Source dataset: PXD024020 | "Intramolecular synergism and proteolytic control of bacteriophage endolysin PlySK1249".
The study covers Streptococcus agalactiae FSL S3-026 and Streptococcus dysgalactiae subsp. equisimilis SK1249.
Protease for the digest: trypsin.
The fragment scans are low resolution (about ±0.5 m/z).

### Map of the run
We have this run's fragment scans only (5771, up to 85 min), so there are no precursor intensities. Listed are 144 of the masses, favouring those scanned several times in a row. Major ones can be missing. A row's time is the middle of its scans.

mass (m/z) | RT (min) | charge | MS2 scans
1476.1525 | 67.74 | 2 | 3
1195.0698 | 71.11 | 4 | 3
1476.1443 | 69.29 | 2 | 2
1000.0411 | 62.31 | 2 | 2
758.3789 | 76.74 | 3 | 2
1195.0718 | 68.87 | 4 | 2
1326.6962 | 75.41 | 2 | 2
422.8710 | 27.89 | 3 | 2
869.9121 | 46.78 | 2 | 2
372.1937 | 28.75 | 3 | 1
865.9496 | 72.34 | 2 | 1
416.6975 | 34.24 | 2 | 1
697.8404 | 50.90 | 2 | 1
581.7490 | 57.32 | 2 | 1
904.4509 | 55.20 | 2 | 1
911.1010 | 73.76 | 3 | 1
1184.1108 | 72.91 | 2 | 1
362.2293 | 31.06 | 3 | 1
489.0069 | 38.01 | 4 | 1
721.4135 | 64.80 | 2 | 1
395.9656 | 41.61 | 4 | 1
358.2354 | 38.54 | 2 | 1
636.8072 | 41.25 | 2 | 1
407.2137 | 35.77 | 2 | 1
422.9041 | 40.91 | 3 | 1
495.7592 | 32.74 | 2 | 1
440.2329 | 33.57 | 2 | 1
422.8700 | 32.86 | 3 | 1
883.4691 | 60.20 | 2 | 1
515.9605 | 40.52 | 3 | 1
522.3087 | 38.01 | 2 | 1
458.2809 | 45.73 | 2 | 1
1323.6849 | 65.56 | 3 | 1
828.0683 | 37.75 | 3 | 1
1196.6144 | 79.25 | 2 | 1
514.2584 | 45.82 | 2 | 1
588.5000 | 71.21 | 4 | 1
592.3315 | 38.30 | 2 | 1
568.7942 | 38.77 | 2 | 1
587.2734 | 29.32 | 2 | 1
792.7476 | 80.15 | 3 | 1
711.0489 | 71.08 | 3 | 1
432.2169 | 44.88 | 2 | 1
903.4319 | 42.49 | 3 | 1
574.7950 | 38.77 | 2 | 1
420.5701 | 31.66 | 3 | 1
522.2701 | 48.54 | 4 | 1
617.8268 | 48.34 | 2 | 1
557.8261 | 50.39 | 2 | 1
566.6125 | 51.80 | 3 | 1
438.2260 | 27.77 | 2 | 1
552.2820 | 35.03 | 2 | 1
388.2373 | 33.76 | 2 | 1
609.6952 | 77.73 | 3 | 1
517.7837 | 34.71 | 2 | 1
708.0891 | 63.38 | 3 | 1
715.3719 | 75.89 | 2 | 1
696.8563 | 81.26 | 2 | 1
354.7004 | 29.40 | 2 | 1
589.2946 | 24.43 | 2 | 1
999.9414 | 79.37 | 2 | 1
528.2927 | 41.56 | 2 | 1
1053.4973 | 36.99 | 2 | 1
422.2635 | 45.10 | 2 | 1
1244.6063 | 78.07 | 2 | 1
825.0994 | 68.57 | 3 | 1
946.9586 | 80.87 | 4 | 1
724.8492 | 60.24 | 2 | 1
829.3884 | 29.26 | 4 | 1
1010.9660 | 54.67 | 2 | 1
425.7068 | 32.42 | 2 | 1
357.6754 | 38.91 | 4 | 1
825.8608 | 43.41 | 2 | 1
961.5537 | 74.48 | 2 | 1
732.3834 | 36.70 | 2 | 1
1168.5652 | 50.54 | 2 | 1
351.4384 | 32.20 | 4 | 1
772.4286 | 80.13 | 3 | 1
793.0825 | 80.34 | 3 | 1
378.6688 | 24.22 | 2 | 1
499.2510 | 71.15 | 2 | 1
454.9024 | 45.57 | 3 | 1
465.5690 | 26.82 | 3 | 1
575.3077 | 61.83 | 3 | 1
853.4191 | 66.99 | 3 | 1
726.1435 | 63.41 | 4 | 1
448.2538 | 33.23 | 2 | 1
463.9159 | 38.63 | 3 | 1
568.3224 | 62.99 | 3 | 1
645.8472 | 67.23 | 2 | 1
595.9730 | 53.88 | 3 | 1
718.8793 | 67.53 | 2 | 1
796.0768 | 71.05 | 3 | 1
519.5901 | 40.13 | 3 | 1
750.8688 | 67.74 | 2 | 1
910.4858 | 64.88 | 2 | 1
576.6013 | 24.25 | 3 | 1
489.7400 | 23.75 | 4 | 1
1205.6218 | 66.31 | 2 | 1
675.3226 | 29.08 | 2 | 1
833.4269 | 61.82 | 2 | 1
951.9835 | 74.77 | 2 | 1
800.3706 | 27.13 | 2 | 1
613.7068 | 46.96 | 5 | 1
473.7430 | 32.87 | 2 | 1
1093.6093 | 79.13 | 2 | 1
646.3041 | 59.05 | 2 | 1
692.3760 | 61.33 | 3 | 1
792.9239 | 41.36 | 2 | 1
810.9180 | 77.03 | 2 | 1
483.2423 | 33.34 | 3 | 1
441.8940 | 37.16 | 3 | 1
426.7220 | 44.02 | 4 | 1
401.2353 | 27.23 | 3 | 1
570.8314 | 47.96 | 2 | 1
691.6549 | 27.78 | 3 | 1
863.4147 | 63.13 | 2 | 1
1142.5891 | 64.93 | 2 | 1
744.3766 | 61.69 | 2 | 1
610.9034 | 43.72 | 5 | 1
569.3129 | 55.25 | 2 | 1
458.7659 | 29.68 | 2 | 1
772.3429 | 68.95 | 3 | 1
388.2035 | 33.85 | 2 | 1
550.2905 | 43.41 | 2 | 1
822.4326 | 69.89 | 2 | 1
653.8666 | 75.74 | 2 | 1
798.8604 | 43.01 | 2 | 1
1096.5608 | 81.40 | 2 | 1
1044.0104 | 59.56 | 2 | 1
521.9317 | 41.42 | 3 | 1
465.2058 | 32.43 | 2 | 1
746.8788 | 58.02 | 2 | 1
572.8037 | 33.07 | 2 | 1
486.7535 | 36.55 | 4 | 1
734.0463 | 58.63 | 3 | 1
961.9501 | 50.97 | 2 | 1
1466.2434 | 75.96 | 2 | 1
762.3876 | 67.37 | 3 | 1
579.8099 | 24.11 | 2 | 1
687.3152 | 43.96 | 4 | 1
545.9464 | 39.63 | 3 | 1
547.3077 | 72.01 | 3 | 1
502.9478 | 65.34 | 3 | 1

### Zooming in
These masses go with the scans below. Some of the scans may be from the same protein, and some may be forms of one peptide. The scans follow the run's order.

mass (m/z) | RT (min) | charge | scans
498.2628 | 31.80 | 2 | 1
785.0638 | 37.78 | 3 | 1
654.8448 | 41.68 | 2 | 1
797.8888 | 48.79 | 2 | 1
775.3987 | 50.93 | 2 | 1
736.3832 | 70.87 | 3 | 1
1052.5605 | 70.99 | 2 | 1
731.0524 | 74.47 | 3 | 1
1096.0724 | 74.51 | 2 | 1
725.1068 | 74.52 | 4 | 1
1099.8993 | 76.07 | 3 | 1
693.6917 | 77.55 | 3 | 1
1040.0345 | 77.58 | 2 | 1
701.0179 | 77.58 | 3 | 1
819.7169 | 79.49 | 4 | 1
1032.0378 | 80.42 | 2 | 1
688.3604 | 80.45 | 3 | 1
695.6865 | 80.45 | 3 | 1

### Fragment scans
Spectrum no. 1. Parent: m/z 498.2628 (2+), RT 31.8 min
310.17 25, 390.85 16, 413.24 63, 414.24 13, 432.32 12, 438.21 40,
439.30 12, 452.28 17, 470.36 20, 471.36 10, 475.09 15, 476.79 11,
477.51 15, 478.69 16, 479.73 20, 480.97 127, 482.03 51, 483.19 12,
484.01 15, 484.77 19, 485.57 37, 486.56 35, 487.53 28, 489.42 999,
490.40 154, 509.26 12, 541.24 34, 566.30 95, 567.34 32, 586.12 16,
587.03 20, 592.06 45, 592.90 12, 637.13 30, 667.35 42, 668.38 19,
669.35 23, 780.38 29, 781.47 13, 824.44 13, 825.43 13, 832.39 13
Assignments:
310.17	y_2
438.21	y_3
566.30	y_5
667.35	y_6
780.38	y_7
413.24	b_4-NH3
541.24	b_6-NH3
669.35	b_7-NH3
489.42	precursor-H2O(2+)
414.24	b_4-NH3 isotope
439.30	y_3 isotope
567.34	y_5 isotope
781.47	y_7 isotope
Proposed peptides:
  QSLTGAQYK [0.99]
From: Maltose/maltodextrin ABC transporter, substrate binding periplasmic protein MalE (malX, A0AB38VJB8)

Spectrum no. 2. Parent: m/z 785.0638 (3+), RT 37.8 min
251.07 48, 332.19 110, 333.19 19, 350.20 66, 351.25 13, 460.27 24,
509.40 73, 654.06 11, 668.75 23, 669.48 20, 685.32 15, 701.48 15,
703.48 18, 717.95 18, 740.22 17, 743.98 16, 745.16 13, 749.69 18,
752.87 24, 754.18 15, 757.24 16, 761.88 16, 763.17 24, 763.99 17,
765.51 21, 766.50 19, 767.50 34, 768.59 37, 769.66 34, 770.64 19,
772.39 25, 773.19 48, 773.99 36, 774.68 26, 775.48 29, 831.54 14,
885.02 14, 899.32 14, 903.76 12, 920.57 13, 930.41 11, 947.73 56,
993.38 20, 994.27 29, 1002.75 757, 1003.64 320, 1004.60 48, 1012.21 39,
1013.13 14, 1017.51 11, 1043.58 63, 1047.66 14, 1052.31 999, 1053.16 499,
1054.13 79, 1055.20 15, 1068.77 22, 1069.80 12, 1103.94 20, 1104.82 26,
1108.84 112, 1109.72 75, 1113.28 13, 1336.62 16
Assignments:
509.40	y_9(2+)
774.68	y_14(2+)
1002.75	y_19(2+)
1052.31	y_20(2+)
1108.84	y_21(2+)
251.07	b_2
350.20	b_3
947.73	b_18(2+)
1012.21	b_19(2+)
1068.77	b_20(2+)
765.51	y_14-H2O(2+)
332.19	b_3-H2O
752.87	b_15-H2O(2+)
351.25	b_3 isotope
Proposed peptides:
  HIVPANSSIQSSDSVQKDELAK [0.90]
From: Maltose/maltodextrin ABC transporter, substrate binding periplasmic protein MalE (malX, A0AB38VJB8)

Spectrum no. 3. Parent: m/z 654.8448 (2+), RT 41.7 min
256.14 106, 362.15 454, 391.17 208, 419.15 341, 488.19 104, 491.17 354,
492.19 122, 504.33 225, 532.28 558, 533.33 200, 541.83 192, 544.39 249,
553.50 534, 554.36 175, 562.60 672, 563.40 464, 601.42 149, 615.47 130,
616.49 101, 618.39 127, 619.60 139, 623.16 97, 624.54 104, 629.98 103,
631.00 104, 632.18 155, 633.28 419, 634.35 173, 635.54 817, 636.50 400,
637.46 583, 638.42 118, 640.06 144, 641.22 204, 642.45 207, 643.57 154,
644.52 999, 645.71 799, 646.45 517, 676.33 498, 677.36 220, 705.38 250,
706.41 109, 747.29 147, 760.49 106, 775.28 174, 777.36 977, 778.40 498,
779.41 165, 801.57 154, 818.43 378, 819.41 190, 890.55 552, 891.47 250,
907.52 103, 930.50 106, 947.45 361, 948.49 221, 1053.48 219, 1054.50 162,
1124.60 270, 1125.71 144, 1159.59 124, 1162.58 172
Assignments:
362.15	y_3
491.17	y_4
676.33	y_6
777.36	y_7
890.55	y_8
1053.48	y_9
1124.60	y_10
256.14	b_3
419.15	b_4
532.28	b_5
633.28	b_6
747.29	b_7
818.43	b_8
947.45	b_9
1162.58	b_11
930.50	b_9-NH3
391.17	a_4
504.33	a_5
492.19	y_4 isotope
533.33	b_5 isotope
634.35	b_6 isotope
677.36	y_6 isotope
778.40	y_7 isotope
819.41	b_8 isotope
891.47	y_8 isotope
948.49	b_9 isotope
1054.50	y_9 isotope
1125.71	y_10 isotope
Proposed peptides:
  LAAYLTNAESQK [0.99]
From: Maltose/maltodextrin ABC transporter, substrate binding periplasmic protein MalE (malX, A0AB38VJB8)

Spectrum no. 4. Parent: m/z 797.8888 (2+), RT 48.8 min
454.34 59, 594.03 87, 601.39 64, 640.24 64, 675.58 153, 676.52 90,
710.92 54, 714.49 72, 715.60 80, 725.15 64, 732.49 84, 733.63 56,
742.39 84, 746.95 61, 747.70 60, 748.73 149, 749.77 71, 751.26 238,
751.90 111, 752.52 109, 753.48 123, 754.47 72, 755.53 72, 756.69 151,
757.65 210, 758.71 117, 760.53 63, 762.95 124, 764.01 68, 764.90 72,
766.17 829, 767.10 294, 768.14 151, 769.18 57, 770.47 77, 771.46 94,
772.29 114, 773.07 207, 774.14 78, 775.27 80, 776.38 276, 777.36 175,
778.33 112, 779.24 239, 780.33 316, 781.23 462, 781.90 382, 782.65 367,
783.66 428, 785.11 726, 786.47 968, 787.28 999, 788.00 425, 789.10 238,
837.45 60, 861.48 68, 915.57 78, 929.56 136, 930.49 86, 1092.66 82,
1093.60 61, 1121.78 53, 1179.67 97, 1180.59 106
Assignments:
454.34	y_4
601.39	y_5
714.49	y_6
929.56	y_8
1092.66	y_9
1179.67	y_10
675.58	y_12(2+)
732.49	y_13(2+)
753.48	b_7
754.47	b_7 isotope
930.49	y_8 isotope
1093.60	y_9 isotope
Proposed peptides:
  MNGLSYSQLM[Oxidation]HGLK [0.90]
From: Large ribosomal subunit protein bL20 (rplT, P66110)

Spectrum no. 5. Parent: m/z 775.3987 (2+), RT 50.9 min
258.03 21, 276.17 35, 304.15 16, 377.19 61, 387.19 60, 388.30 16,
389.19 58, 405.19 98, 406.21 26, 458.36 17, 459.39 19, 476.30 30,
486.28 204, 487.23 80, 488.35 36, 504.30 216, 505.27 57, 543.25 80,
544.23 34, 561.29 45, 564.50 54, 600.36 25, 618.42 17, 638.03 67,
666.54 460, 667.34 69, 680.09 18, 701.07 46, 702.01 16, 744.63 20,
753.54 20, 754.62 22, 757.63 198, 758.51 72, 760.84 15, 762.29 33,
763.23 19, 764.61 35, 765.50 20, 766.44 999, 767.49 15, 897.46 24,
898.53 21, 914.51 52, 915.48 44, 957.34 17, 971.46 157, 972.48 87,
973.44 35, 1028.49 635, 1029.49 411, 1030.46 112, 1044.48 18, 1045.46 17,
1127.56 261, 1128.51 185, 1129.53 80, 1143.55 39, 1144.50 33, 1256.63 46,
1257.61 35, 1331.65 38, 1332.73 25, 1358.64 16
Assignments: no ion series assigned
Proposed peptides: unidentified

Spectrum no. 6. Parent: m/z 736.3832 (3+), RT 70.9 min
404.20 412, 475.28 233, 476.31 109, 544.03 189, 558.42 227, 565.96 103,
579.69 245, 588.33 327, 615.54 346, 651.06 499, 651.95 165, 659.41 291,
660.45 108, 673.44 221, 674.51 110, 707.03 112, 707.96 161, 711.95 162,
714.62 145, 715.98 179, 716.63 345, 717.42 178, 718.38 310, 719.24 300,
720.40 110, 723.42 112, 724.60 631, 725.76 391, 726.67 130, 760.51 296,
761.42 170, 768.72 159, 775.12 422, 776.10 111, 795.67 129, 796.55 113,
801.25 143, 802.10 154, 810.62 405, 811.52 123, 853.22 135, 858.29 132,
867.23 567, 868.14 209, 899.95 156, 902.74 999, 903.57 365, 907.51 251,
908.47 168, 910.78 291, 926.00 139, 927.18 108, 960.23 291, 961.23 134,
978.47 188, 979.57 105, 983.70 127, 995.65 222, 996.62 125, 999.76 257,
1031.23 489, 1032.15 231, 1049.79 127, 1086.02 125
Assignments:
404.20	y_4
475.28	y_5
588.33	y_6
659.41	y_7
907.51	y_9
978.47	y_10
615.54	b_12(2+)
651.06	b_13(2+)
724.60	b_14(2+)
775.12	b_15(2+)
810.62	b_16(2+)
867.23	b_17(2+)
902.74	b_18(2+)
960.23	b_19(2+)
995.65	b_20(2+)
1031.23	b_21(2+)
760.51	y_8 or y_16(2+)
660.45	y_7 isotope
908.47	y_9 isotope
979.57	y_10 isotope
Proposed peptides:
  KM[Oxidation]LADLAVNDAAAFTALADAAK [0.99]
From: Large ribosomal subunit protein bL20 (rplT, P66110)

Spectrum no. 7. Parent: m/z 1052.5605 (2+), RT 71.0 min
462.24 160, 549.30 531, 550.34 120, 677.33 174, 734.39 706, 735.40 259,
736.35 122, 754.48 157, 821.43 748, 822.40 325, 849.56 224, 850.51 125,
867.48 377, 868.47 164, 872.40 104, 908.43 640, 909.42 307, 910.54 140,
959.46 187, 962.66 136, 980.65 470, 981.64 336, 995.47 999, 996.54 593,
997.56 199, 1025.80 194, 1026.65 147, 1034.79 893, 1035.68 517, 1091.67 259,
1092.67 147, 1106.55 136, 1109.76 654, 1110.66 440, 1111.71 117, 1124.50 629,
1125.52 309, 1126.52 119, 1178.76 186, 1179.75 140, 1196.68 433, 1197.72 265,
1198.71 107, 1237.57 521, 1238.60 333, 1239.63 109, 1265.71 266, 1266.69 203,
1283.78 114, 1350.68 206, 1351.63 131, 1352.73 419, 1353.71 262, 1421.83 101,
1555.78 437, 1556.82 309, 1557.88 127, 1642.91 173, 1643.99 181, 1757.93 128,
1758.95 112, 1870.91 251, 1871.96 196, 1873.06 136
Assignments: no ion series assigned
Proposed peptides: no peptide assigned

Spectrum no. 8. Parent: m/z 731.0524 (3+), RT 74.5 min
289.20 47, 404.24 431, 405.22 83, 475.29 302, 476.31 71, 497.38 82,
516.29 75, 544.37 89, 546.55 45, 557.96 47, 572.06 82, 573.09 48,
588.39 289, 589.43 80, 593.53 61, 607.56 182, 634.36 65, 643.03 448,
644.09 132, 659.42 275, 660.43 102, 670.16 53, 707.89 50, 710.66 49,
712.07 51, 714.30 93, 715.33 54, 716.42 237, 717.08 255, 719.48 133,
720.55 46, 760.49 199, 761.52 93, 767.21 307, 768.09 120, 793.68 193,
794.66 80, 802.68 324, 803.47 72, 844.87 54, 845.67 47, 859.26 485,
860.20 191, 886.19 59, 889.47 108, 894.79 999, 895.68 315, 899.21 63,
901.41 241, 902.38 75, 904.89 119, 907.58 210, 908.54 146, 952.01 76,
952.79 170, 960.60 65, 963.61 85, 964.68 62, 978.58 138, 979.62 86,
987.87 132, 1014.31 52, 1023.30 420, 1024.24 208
Compared with scan 6, this peptide measures about 15.99 Da lighter. Shared peaks include scan 6's y_4, y_5, y_6, y_7, y_9 and y_10. Shifted by that mass, divided by the ion's charge: that scan's b_12(2+) to 607.56, b_13(2+) to 643.03, b_15(2+) to 767.21, b_16(2+) to 802.68, b_17(2+) to 859.26.
Assignments:
289.20	y_3
404.24	y_4
475.29	y_5
588.39	y_6
659.42	y_7
760.49	y_8
907.58	y_9
978.58	y_10
572.06	b_11(2+)
607.56	b_12(2+)
643.03	b_13(2+)
767.21	b_15(2+)
802.68	b_16(2+)
859.26	b_17(2+)
894.79	b_18(2+)
952.01	b_19(2+)
987.87	b_20(2+)
1023.30	b_21(2+)
960.60	y_10-H2O
516.29	y_11-H2O(2+)
793.68	b_16-H2O(2+)
405.22	y_4 isotope
476.31	y_5 isotope
589.43	y_6 isotope
660.43	y_7 isotope
761.52	y_8 isotope
908.54	y_9 isotope
979.62	y_10 isotope
Proposed peptides:
  KMLADLAVNDAAAFTALADAAK [0.99]
From: Large ribosomal subunit protein bL20 (rplT, P66110)

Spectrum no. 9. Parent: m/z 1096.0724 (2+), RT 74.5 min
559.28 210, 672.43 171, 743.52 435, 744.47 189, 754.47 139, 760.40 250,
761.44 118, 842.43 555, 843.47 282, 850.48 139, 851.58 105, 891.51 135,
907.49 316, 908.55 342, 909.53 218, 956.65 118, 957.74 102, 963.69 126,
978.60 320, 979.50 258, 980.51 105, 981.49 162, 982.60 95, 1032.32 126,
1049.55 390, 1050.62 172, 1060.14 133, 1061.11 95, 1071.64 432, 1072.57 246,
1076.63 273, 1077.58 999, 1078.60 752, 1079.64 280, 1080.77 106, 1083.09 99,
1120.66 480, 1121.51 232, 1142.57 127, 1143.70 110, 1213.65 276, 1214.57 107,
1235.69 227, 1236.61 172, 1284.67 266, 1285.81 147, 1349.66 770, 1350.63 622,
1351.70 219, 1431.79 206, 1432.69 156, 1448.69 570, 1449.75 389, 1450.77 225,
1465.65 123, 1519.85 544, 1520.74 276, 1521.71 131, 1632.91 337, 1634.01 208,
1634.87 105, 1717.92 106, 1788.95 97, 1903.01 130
Same neutral mass as scan 8, at another charge and at about the same time. Recurring here: scan 8's y_8, y_9 and y_10.
Assignments:
760.40	y_8
907.49	y_9
978.60	y_10
1049.55	y_11
1120.66	y_12
1235.69	y_13
1349.66	y_14
1448.69	y_15
1519.85	y_16
1632.91	y_17
1032.32	y_21(2+)
559.28	b_5
672.43	b_6
743.52	b_7
842.43	b_8
956.65	b_9
1071.64	b_10
1142.57	b_11
1213.65	b_12
1284.67	b_13
1431.79	b_14
1903.01	b_19
744.47	b_7 isotope
761.44	y_8 isotope
843.47	b_8 isotope
1050.62	y_11 isotope
1072.57	b_10 isotope
1121.51	y_12 isotope
1143.70	b_11 isotope
1214.57	b_12 isotope
1236.61	y_13 isotope
1285.81	b_13 isotope
1350.63	y_14 isotope
1432.69	b_14 isotope
1449.75	y_15 isotope
1520.74	y_16 isotope
1634.01	y_17 isotope
Proposed peptides:
  KMLADLAVNDAAAFTALADAAK [0.99]
From: Large ribosomal subunit protein bL20 (rplT, P66110)

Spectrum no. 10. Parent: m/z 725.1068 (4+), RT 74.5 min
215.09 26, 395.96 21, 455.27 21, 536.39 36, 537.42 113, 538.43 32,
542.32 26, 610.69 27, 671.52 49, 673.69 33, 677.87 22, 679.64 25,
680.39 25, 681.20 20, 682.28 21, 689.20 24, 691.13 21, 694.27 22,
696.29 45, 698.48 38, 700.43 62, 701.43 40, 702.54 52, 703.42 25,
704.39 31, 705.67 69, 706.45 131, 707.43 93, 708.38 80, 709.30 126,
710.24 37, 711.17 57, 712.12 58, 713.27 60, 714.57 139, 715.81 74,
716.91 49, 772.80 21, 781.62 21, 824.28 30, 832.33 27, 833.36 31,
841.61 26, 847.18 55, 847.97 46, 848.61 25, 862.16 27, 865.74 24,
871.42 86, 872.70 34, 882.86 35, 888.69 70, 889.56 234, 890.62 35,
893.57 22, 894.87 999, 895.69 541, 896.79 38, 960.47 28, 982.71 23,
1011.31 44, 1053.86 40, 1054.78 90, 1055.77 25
Assignments: no ion series assigned
Proposed peptides: no peptide assigned

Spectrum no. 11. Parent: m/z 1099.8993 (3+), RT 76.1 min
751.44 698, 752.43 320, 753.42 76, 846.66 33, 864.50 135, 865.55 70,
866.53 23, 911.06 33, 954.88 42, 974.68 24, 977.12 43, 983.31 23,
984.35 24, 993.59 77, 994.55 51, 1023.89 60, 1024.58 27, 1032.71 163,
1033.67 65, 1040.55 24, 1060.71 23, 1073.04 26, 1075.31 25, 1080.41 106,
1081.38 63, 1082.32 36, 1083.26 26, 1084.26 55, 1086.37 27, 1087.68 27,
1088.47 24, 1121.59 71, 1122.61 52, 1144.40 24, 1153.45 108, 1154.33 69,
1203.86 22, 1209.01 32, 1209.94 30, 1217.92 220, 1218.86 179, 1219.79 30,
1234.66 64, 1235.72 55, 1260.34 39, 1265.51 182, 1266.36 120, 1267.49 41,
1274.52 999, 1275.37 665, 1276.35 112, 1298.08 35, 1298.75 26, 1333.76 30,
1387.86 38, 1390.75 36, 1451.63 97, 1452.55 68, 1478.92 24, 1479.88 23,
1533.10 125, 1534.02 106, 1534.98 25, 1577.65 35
Assignments:
751.44	y_6
864.50	y_7
1121.59	y_9
1234.66	y_10
1333.76	y_11
1390.75	y_12
911.06	b_17(2+)
1032.71	b_20(2+)
1153.45	b_22(2+)
1217.92	b_23(2+)
1274.52	b_24(2+)
1451.63	b_27(2+)
1533.10	b_28(2+)
1080.41	b_21-H2O(2+) or b_21-NH3(2+)
1265.51	b_24-H2O(2+) or b_24-NH3(2+)
752.43	y_6 isotope
865.55	y_7 isotope
1122.61	y_9 isotope
1235.72	y_10 isotope
Proposed peptides:
  AADVFSLPHDQLGQLVESGVIQEIPEQYSK [0.90]
From: Maltose/maltodextrin ABC transporter, substrate binding periplasmic protein MalE (malX, A0AB38VJB8)

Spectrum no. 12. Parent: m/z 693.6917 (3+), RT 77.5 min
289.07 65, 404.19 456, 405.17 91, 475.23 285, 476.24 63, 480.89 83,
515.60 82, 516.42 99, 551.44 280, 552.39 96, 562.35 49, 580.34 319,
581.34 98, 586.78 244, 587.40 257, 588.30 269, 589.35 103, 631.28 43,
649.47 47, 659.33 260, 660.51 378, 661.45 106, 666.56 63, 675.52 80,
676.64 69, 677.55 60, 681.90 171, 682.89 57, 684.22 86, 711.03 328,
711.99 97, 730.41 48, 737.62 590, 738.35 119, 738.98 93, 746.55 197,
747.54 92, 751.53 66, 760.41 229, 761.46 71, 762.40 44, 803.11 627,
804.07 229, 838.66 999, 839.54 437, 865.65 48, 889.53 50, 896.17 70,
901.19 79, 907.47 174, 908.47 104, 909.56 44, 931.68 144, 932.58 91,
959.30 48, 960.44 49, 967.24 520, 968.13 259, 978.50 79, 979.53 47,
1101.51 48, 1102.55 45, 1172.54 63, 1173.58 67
Compared with scan 6, the neutral mass is about 128.07 Da lighter. The peaks in common include that scan's y_4, y_5, y_6, y_7, y_9 and y_10. Moved by the same mass, divided by the ion's charge: scan 6's b_12(2+) to 551.44 (b_11(2+) here), b_13(2+) to 586.78 (b_12(2+) here), b_14(2+) to 660.51 (b_13(2+) here), b_15(2+) to 711.03 (b_14(2+) here), b_16(2+) to 746.55 (b_15(2+) here).
Assignments:
289.07	y_3
404.19	y_4
475.23	y_5
588.30	y_6
659.33	y_7
760.41	y_8
907.47	y_9
978.50	y_10
675.52	y_14(2+)
631.28	b_6
730.41	b_7
959.30	b_9
515.60	b_10(2+)
1101.51	b_11
551.44	b_11(2+)
1172.54	b_12
586.78	b_12(2+)
660.51	b_13(2+)
711.03	b_14(2+)
746.55	b_15(2+)
803.11	b_16(2+)
838.66	b_17(2+)
931.68	b_19(2+)
967.24	b_20(2+)
889.53	y_9-H2O
480.89	y_10-H2O(2+)
751.53	y_16-H2O(2+)
737.62	b_15-H2O(2+)
405.17	y_4 isotope
476.24	y_5 isotope
589.35	y_6 isotope
761.46	y_8 isotope
908.47	y_9 isotope
979.53	y_10 isotope
Proposed peptides:
  M[Oxidation]LADLAVNDAAAFTALADAAK [0.90]
From: Large ribosomal subunit protein bL20 (rplT, P66110)

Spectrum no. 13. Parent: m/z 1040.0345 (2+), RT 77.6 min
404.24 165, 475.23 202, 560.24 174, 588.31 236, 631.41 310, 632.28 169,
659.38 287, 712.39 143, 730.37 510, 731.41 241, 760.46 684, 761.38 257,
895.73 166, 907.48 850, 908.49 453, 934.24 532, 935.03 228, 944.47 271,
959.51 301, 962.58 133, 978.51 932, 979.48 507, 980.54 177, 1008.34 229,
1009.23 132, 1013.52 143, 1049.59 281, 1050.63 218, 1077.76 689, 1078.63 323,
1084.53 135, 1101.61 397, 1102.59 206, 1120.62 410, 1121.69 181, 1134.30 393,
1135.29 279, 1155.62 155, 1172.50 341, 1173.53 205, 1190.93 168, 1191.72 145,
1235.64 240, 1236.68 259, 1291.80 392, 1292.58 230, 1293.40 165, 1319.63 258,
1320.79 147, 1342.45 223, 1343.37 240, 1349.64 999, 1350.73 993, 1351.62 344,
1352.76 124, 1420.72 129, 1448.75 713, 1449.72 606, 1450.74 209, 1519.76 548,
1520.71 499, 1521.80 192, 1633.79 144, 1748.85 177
Same neutral mass as scan 12, at another charge and at about the same time. Shared peaks include that scan's b_12, y_4, y_5, y_6, y_7, y_8, y_9 and y_10.
Assignments:
404.24	y_4
475.23	y_5
588.31	y_6
659.38	y_7
760.46	y_8
907.48	y_9
978.51	y_10
1049.59	y_11
1120.62	y_12
1235.64	y_13
1349.64	y_14
1448.75	y_15
1519.76	y_16
560.24	b_5
631.41	b_6
730.37	b_7
959.51	b_9
1101.61	b_11
1172.50	b_12
1319.63	b_13
1420.72	b_14
712.39	b_7-H2O
1013.52	b_10-NH3
1084.53	b_11-NH3
1155.62	b_12-NH3
632.28	b_6 isotope
731.41	b_7 isotope
761.38	y_8 isotope
908.49	y_9 isotope
979.48	y_10 isotope
1050.63	y_11 isotope
1121.69	y_12 isotope
1173.53	b_12 isotope
1320.79	b_13 isotope
1350.73	y_14 isotope
1449.72	y_15 isotope
1520.71	y_16 isotope
Proposed peptides:
  M[Oxidation]LADLAVNDAAAFTALADAAK [0.90]
From: Large ribosomal subunit protein bL20 (rplT, P66110)

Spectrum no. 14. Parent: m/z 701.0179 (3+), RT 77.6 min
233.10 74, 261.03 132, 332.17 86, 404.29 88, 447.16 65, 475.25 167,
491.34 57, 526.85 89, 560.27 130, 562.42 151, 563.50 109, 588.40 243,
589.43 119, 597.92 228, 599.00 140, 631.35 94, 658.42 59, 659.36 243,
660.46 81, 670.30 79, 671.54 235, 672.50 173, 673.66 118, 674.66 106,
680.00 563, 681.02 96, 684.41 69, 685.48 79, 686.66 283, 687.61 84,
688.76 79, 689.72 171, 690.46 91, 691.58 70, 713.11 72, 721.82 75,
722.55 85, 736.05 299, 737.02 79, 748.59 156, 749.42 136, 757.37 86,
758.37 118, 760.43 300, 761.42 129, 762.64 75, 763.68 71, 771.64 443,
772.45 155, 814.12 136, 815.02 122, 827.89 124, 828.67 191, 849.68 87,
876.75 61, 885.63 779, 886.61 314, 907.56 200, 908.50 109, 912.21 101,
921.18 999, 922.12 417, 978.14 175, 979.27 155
Compared with scan 13, this peptide measures about 21.98 Da heavier. Recurring here: scan 13's b_5, b_6, y_4, y_5, y_6, y_7, y_8 and y_9.
Assignments:
404.29	y_4
475.25	y_5
588.40	y_6
659.36	y_7
760.43	y_8
907.56	y_9
686.66	y_14(2+)
736.05	y_15(2+)
771.64	y_16(2+)
827.89	y_17(2+)
885.63	y_18(2+)
921.18	y_19(2+)
332.17	b_3
447.16	b_4
560.27	b_5
631.35	b_6
526.85	b_10(2+)
562.42	b_11(2+)
597.92	b_12(2+)
671.54	b_13(2+)
721.82	b_14(2+)
757.37	b_15(2+)
814.12	b_16(2+)
849.68	b_17(2+)
748.59	b_15-H2O(2+)
233.10	a_2
589.43	y_6 isotope
660.46	y_7 isotope
761.42	y_8 isotope
908.50	y_9 isotope
Proposed peptides:
  M[Oxidation]LADLAVNDAAAFTALADAAK, carrying a sodium ion in place of a proton (+21.982 Da) at an undetermined site [0.90]
From: Large ribosomal subunit protein bL20 (rplT, P66110)

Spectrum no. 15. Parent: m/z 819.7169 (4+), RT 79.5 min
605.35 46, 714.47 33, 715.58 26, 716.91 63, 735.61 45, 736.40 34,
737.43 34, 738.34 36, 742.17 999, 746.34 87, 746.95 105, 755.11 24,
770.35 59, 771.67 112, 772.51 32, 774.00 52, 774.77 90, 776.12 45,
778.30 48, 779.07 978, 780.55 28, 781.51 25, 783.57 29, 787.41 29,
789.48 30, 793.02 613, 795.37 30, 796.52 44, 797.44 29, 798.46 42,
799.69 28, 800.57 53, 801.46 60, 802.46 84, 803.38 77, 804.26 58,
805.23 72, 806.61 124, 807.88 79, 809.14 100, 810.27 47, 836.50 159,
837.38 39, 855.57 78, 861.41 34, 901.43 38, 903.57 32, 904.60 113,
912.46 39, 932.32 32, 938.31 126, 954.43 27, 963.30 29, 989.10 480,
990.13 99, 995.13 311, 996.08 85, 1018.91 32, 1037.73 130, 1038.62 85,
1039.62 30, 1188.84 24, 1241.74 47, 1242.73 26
Assignments: no ion series assigned
Proposed peptides: none found

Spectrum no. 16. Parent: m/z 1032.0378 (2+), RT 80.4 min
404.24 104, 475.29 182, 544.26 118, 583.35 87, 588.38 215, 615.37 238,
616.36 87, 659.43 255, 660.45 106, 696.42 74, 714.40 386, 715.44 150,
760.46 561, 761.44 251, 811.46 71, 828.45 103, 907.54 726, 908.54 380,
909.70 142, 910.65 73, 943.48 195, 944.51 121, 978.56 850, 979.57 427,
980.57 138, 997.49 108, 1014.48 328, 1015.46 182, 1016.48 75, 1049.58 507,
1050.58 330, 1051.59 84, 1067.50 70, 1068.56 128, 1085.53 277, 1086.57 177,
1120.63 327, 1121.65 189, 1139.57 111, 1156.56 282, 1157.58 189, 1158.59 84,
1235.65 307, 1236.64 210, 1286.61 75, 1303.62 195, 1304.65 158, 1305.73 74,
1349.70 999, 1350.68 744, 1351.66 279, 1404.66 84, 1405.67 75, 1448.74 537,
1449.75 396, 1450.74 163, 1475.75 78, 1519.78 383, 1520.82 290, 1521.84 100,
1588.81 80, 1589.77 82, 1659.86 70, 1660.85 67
Compared with scan 12, this peptide measures about 15.99 Da lighter. Shared peaks include scan 12's y_4, y_5, y_6, y_7, y_8, y_9 and y_10. Shifted by that mass: scan 12's b_6 to 615.37, b_7 to 714.40, b_9 to 943.48, b_11 to 1085.53, b_12 to 1156.56.
Assignments:
404.24	y_4
475.29	y_5
588.38	y_6
659.43	y_7
760.46	y_8
907.54	y_9
978.56	y_10
1049.58	y_11
1120.63	y_12
1235.65	y_13
1349.70	y_14
1448.74	y_15
1519.78	y_16
544.26	b_5
615.37	b_6
714.40	b_7
828.45	b_8
943.48	b_9
1014.48	b_10
1085.53	b_11
1156.56	b_12
1303.62	b_13
1404.66	b_14
1475.75	b_15
1588.81	b_16
1659.86	b_17
696.42	b_7-H2O
811.46	b_8-NH3
997.49	b_10-NH3
1067.50	b_11-H2O
1068.56	b_11-NH3
1139.57	b_12-NH3
1286.61	b_13-NH3
616.36	b_6 isotope
660.45	y_7 isotope
715.44	b_7 isotope
761.44	y_8 isotope
908.54	y_9 isotope
944.51	b_9 isotope
979.57	y_10 isotope
1015.46	b_10 isotope
1050.58	y_11 isotope
1086.57	b_11 isotope
1121.65	y_12 isotope
1157.58	b_12 isotope
1236.64	y_13 isotope
1304.65	b_13 isotope
1350.68	y_14 isotope
1405.67	b_14 isotope
1449.75	y_15 isotope
1520.82	y_16 isotope
1589.77	b_16 isotope
1660.85	b_17 isotope
Proposed peptides:
  MLADLAVNDAAAFTALADAAK [0.90]
From: Large ribosomal subunit protein bL20 (rplT, P66110)

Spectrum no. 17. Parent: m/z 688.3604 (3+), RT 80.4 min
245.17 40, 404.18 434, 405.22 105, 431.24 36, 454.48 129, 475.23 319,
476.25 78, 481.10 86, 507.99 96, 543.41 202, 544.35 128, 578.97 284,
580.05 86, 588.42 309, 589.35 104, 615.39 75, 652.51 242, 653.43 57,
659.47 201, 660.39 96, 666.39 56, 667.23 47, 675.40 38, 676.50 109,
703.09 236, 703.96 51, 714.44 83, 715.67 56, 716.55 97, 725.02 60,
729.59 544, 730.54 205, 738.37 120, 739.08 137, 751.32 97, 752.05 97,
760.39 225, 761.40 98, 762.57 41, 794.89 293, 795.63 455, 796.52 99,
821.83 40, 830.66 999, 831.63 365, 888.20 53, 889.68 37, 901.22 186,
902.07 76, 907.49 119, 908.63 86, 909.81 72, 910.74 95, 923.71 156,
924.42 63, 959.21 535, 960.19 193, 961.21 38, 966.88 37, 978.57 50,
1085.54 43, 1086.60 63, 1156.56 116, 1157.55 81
Same neutral mass as scan 16, at another charge and at about the same time. The peaks in common include that scan's b_12, y_4, y_5, y_6, y_7, y_8, y_9 and y_10.
Assignments:
404.18	y_4
475.23	y_5
588.42	y_6
659.47	y_7
760.39	y_8
907.49	y_9
454.48	y_9(2+)
978.57	y_10
675.40	y_14(2+)
725.02	y_15(2+)
245.17	b_2
431.24	b_4
615.39	b_6
714.44	b_7
507.99	b_10(2+)
1085.54	b_11
543.41	b_11(2+)
1156.56	b_12
578.97	b_12(2+)
652.51	b_13(2+)
703.09	b_14(2+)
738.37	b_15(2+)
794.89	b_16(2+)
830.66	b_17(2+)
888.20	b_18(2+)
923.71	b_19(2+)
959.21	b_20(2+)
666.39	y_14-H2O(2+)
729.59	b_15-H2O(2+)
405.22	y_4 isotope
476.25	y_5 isotope
589.35	y_6 isotope
660.39	y_7 isotope
761.40	y_8 isotope
908.63	y_9 isotope
1157.55	b_12 isotope
Proposed peptides:
  MLADLAVNDAAAFTALADAAK [0.90]
From: Large ribosomal subunit protein bL20 (rplT, P66110)

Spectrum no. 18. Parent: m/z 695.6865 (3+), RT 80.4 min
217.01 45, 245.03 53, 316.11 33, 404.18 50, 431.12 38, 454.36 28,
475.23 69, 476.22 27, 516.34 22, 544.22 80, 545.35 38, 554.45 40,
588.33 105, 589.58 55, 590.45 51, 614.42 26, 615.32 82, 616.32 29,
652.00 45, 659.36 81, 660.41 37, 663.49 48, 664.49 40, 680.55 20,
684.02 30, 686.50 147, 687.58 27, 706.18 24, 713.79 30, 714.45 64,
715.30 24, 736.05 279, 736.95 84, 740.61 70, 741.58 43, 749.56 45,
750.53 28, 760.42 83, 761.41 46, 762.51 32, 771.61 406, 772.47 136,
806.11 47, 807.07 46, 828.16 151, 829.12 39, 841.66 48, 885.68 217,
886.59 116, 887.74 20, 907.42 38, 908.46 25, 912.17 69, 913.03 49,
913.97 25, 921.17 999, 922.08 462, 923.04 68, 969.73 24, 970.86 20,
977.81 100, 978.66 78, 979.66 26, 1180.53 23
Relative to scan 14, the neutral mass is about 15.99 Da lighter. Recurring here: that scan's y_8, y_9, y_14(2+), y_15(2+), y_16(2+), y_17(2+), y_18(2+) and y_19(2+). Shifted by that mass, divided by the ion's charge: that scan's b_3 to 316.11, b_4 to 431.12, b_5 to 544.22, b_6 to 615.32, b_11(2+) to 554.45.
Assignments:
404.18	y_4
475.23	y_5
588.33	y_6
659.36	y_7
760.42	y_8
907.42	y_9
686.50	y_14(2+)
736.05	y_15(2+)
771.61	y_16(2+)
828.16	y_17(2+)
885.68	y_18(2+)
921.17	y_19(2+)
977.81	y_20(2+)
245.03	b_2
316.11	b_3
431.12	b_4
544.22	b_5
615.32	b_6
714.45	b_7
554.45	b_11(2+)
663.49	b_13(2+)
713.79	b_14(2+)
476.22	y_5 isotope
616.32	b_6 isotope
660.41	y_7 isotope
715.30	b_7 isotope
761.41	y_8 isotope
908.46	y_9 isotope
Proposed peptides:
  MLADLAVNDAAAFTALADAAK and a sodium ion in place of a proton (+21.982 Da), position not fixed by the fragments [0.90]
From: Large ribosomal subunit protein bL20 (rplT, P66110)

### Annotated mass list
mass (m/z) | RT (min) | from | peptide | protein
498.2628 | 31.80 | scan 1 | QSLTGAQYK | malX
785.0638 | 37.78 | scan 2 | HIVPANSSIQSSDSVQKDELAK | malX
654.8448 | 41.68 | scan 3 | LAAYLTNAESQK | malX
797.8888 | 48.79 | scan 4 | MNGLSYSQLM[Oxidation]HGLK | rplT
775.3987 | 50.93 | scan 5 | unassigned | -
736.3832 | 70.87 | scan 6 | KM[Oxidation]LADLAVNDAAAFTALADAAK | rplT
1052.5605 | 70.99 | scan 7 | unassigned | -
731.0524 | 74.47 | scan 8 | KMLADLAVNDAAAFTALADAAK | rplT
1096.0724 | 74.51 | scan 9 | KMLADLAVNDAAAFTALADAAK | rplT
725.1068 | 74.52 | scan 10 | unassigned | -
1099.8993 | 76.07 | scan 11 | AADVFSLPHDQLGQLVESGVIQEIPEQYSK | malX
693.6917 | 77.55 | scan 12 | M[Oxidation]LADLAVNDAAAFTALADAAK | rplT
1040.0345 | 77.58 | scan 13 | M[Oxidation]LADLAVNDAAAFTALADAAK | rplT
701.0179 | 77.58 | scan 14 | M[Oxidation]LADLAVNDAAAFTALADAAK + a sodium ion in place of a proton (+21.982 Da) (site open) | rplT
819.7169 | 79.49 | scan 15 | unassigned | -
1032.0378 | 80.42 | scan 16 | MLADLAVNDAAAFTALADAAK | rplT
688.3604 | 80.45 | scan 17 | MLADLAVNDAAAFTALADAAK | rplT
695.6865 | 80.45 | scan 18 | MLADLAVNDAAAFTALADAAK and a sodium ion in place of a proton (+21.982 Da), position not fixed by the fragments | rplT

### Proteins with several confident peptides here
- Scans 1, 2, 3 and 11: 4 peptides of Maltose/maltodextrin ABC transporter, substrate binding periplasmic protein MalE (malX, A0AB38VJB8). These scans cover residues 89-118, 127-135, 316-327 and 334-355 of its 415 residues.
- Scans 4, 6, 8, 9, 12, 13, 14, 16, 17 and 18: 3 peptides of Large ribosomal subunit protein bL20 (rplT, P66110). These scans cover residues 71-84 and 93-114 of its 119 residues.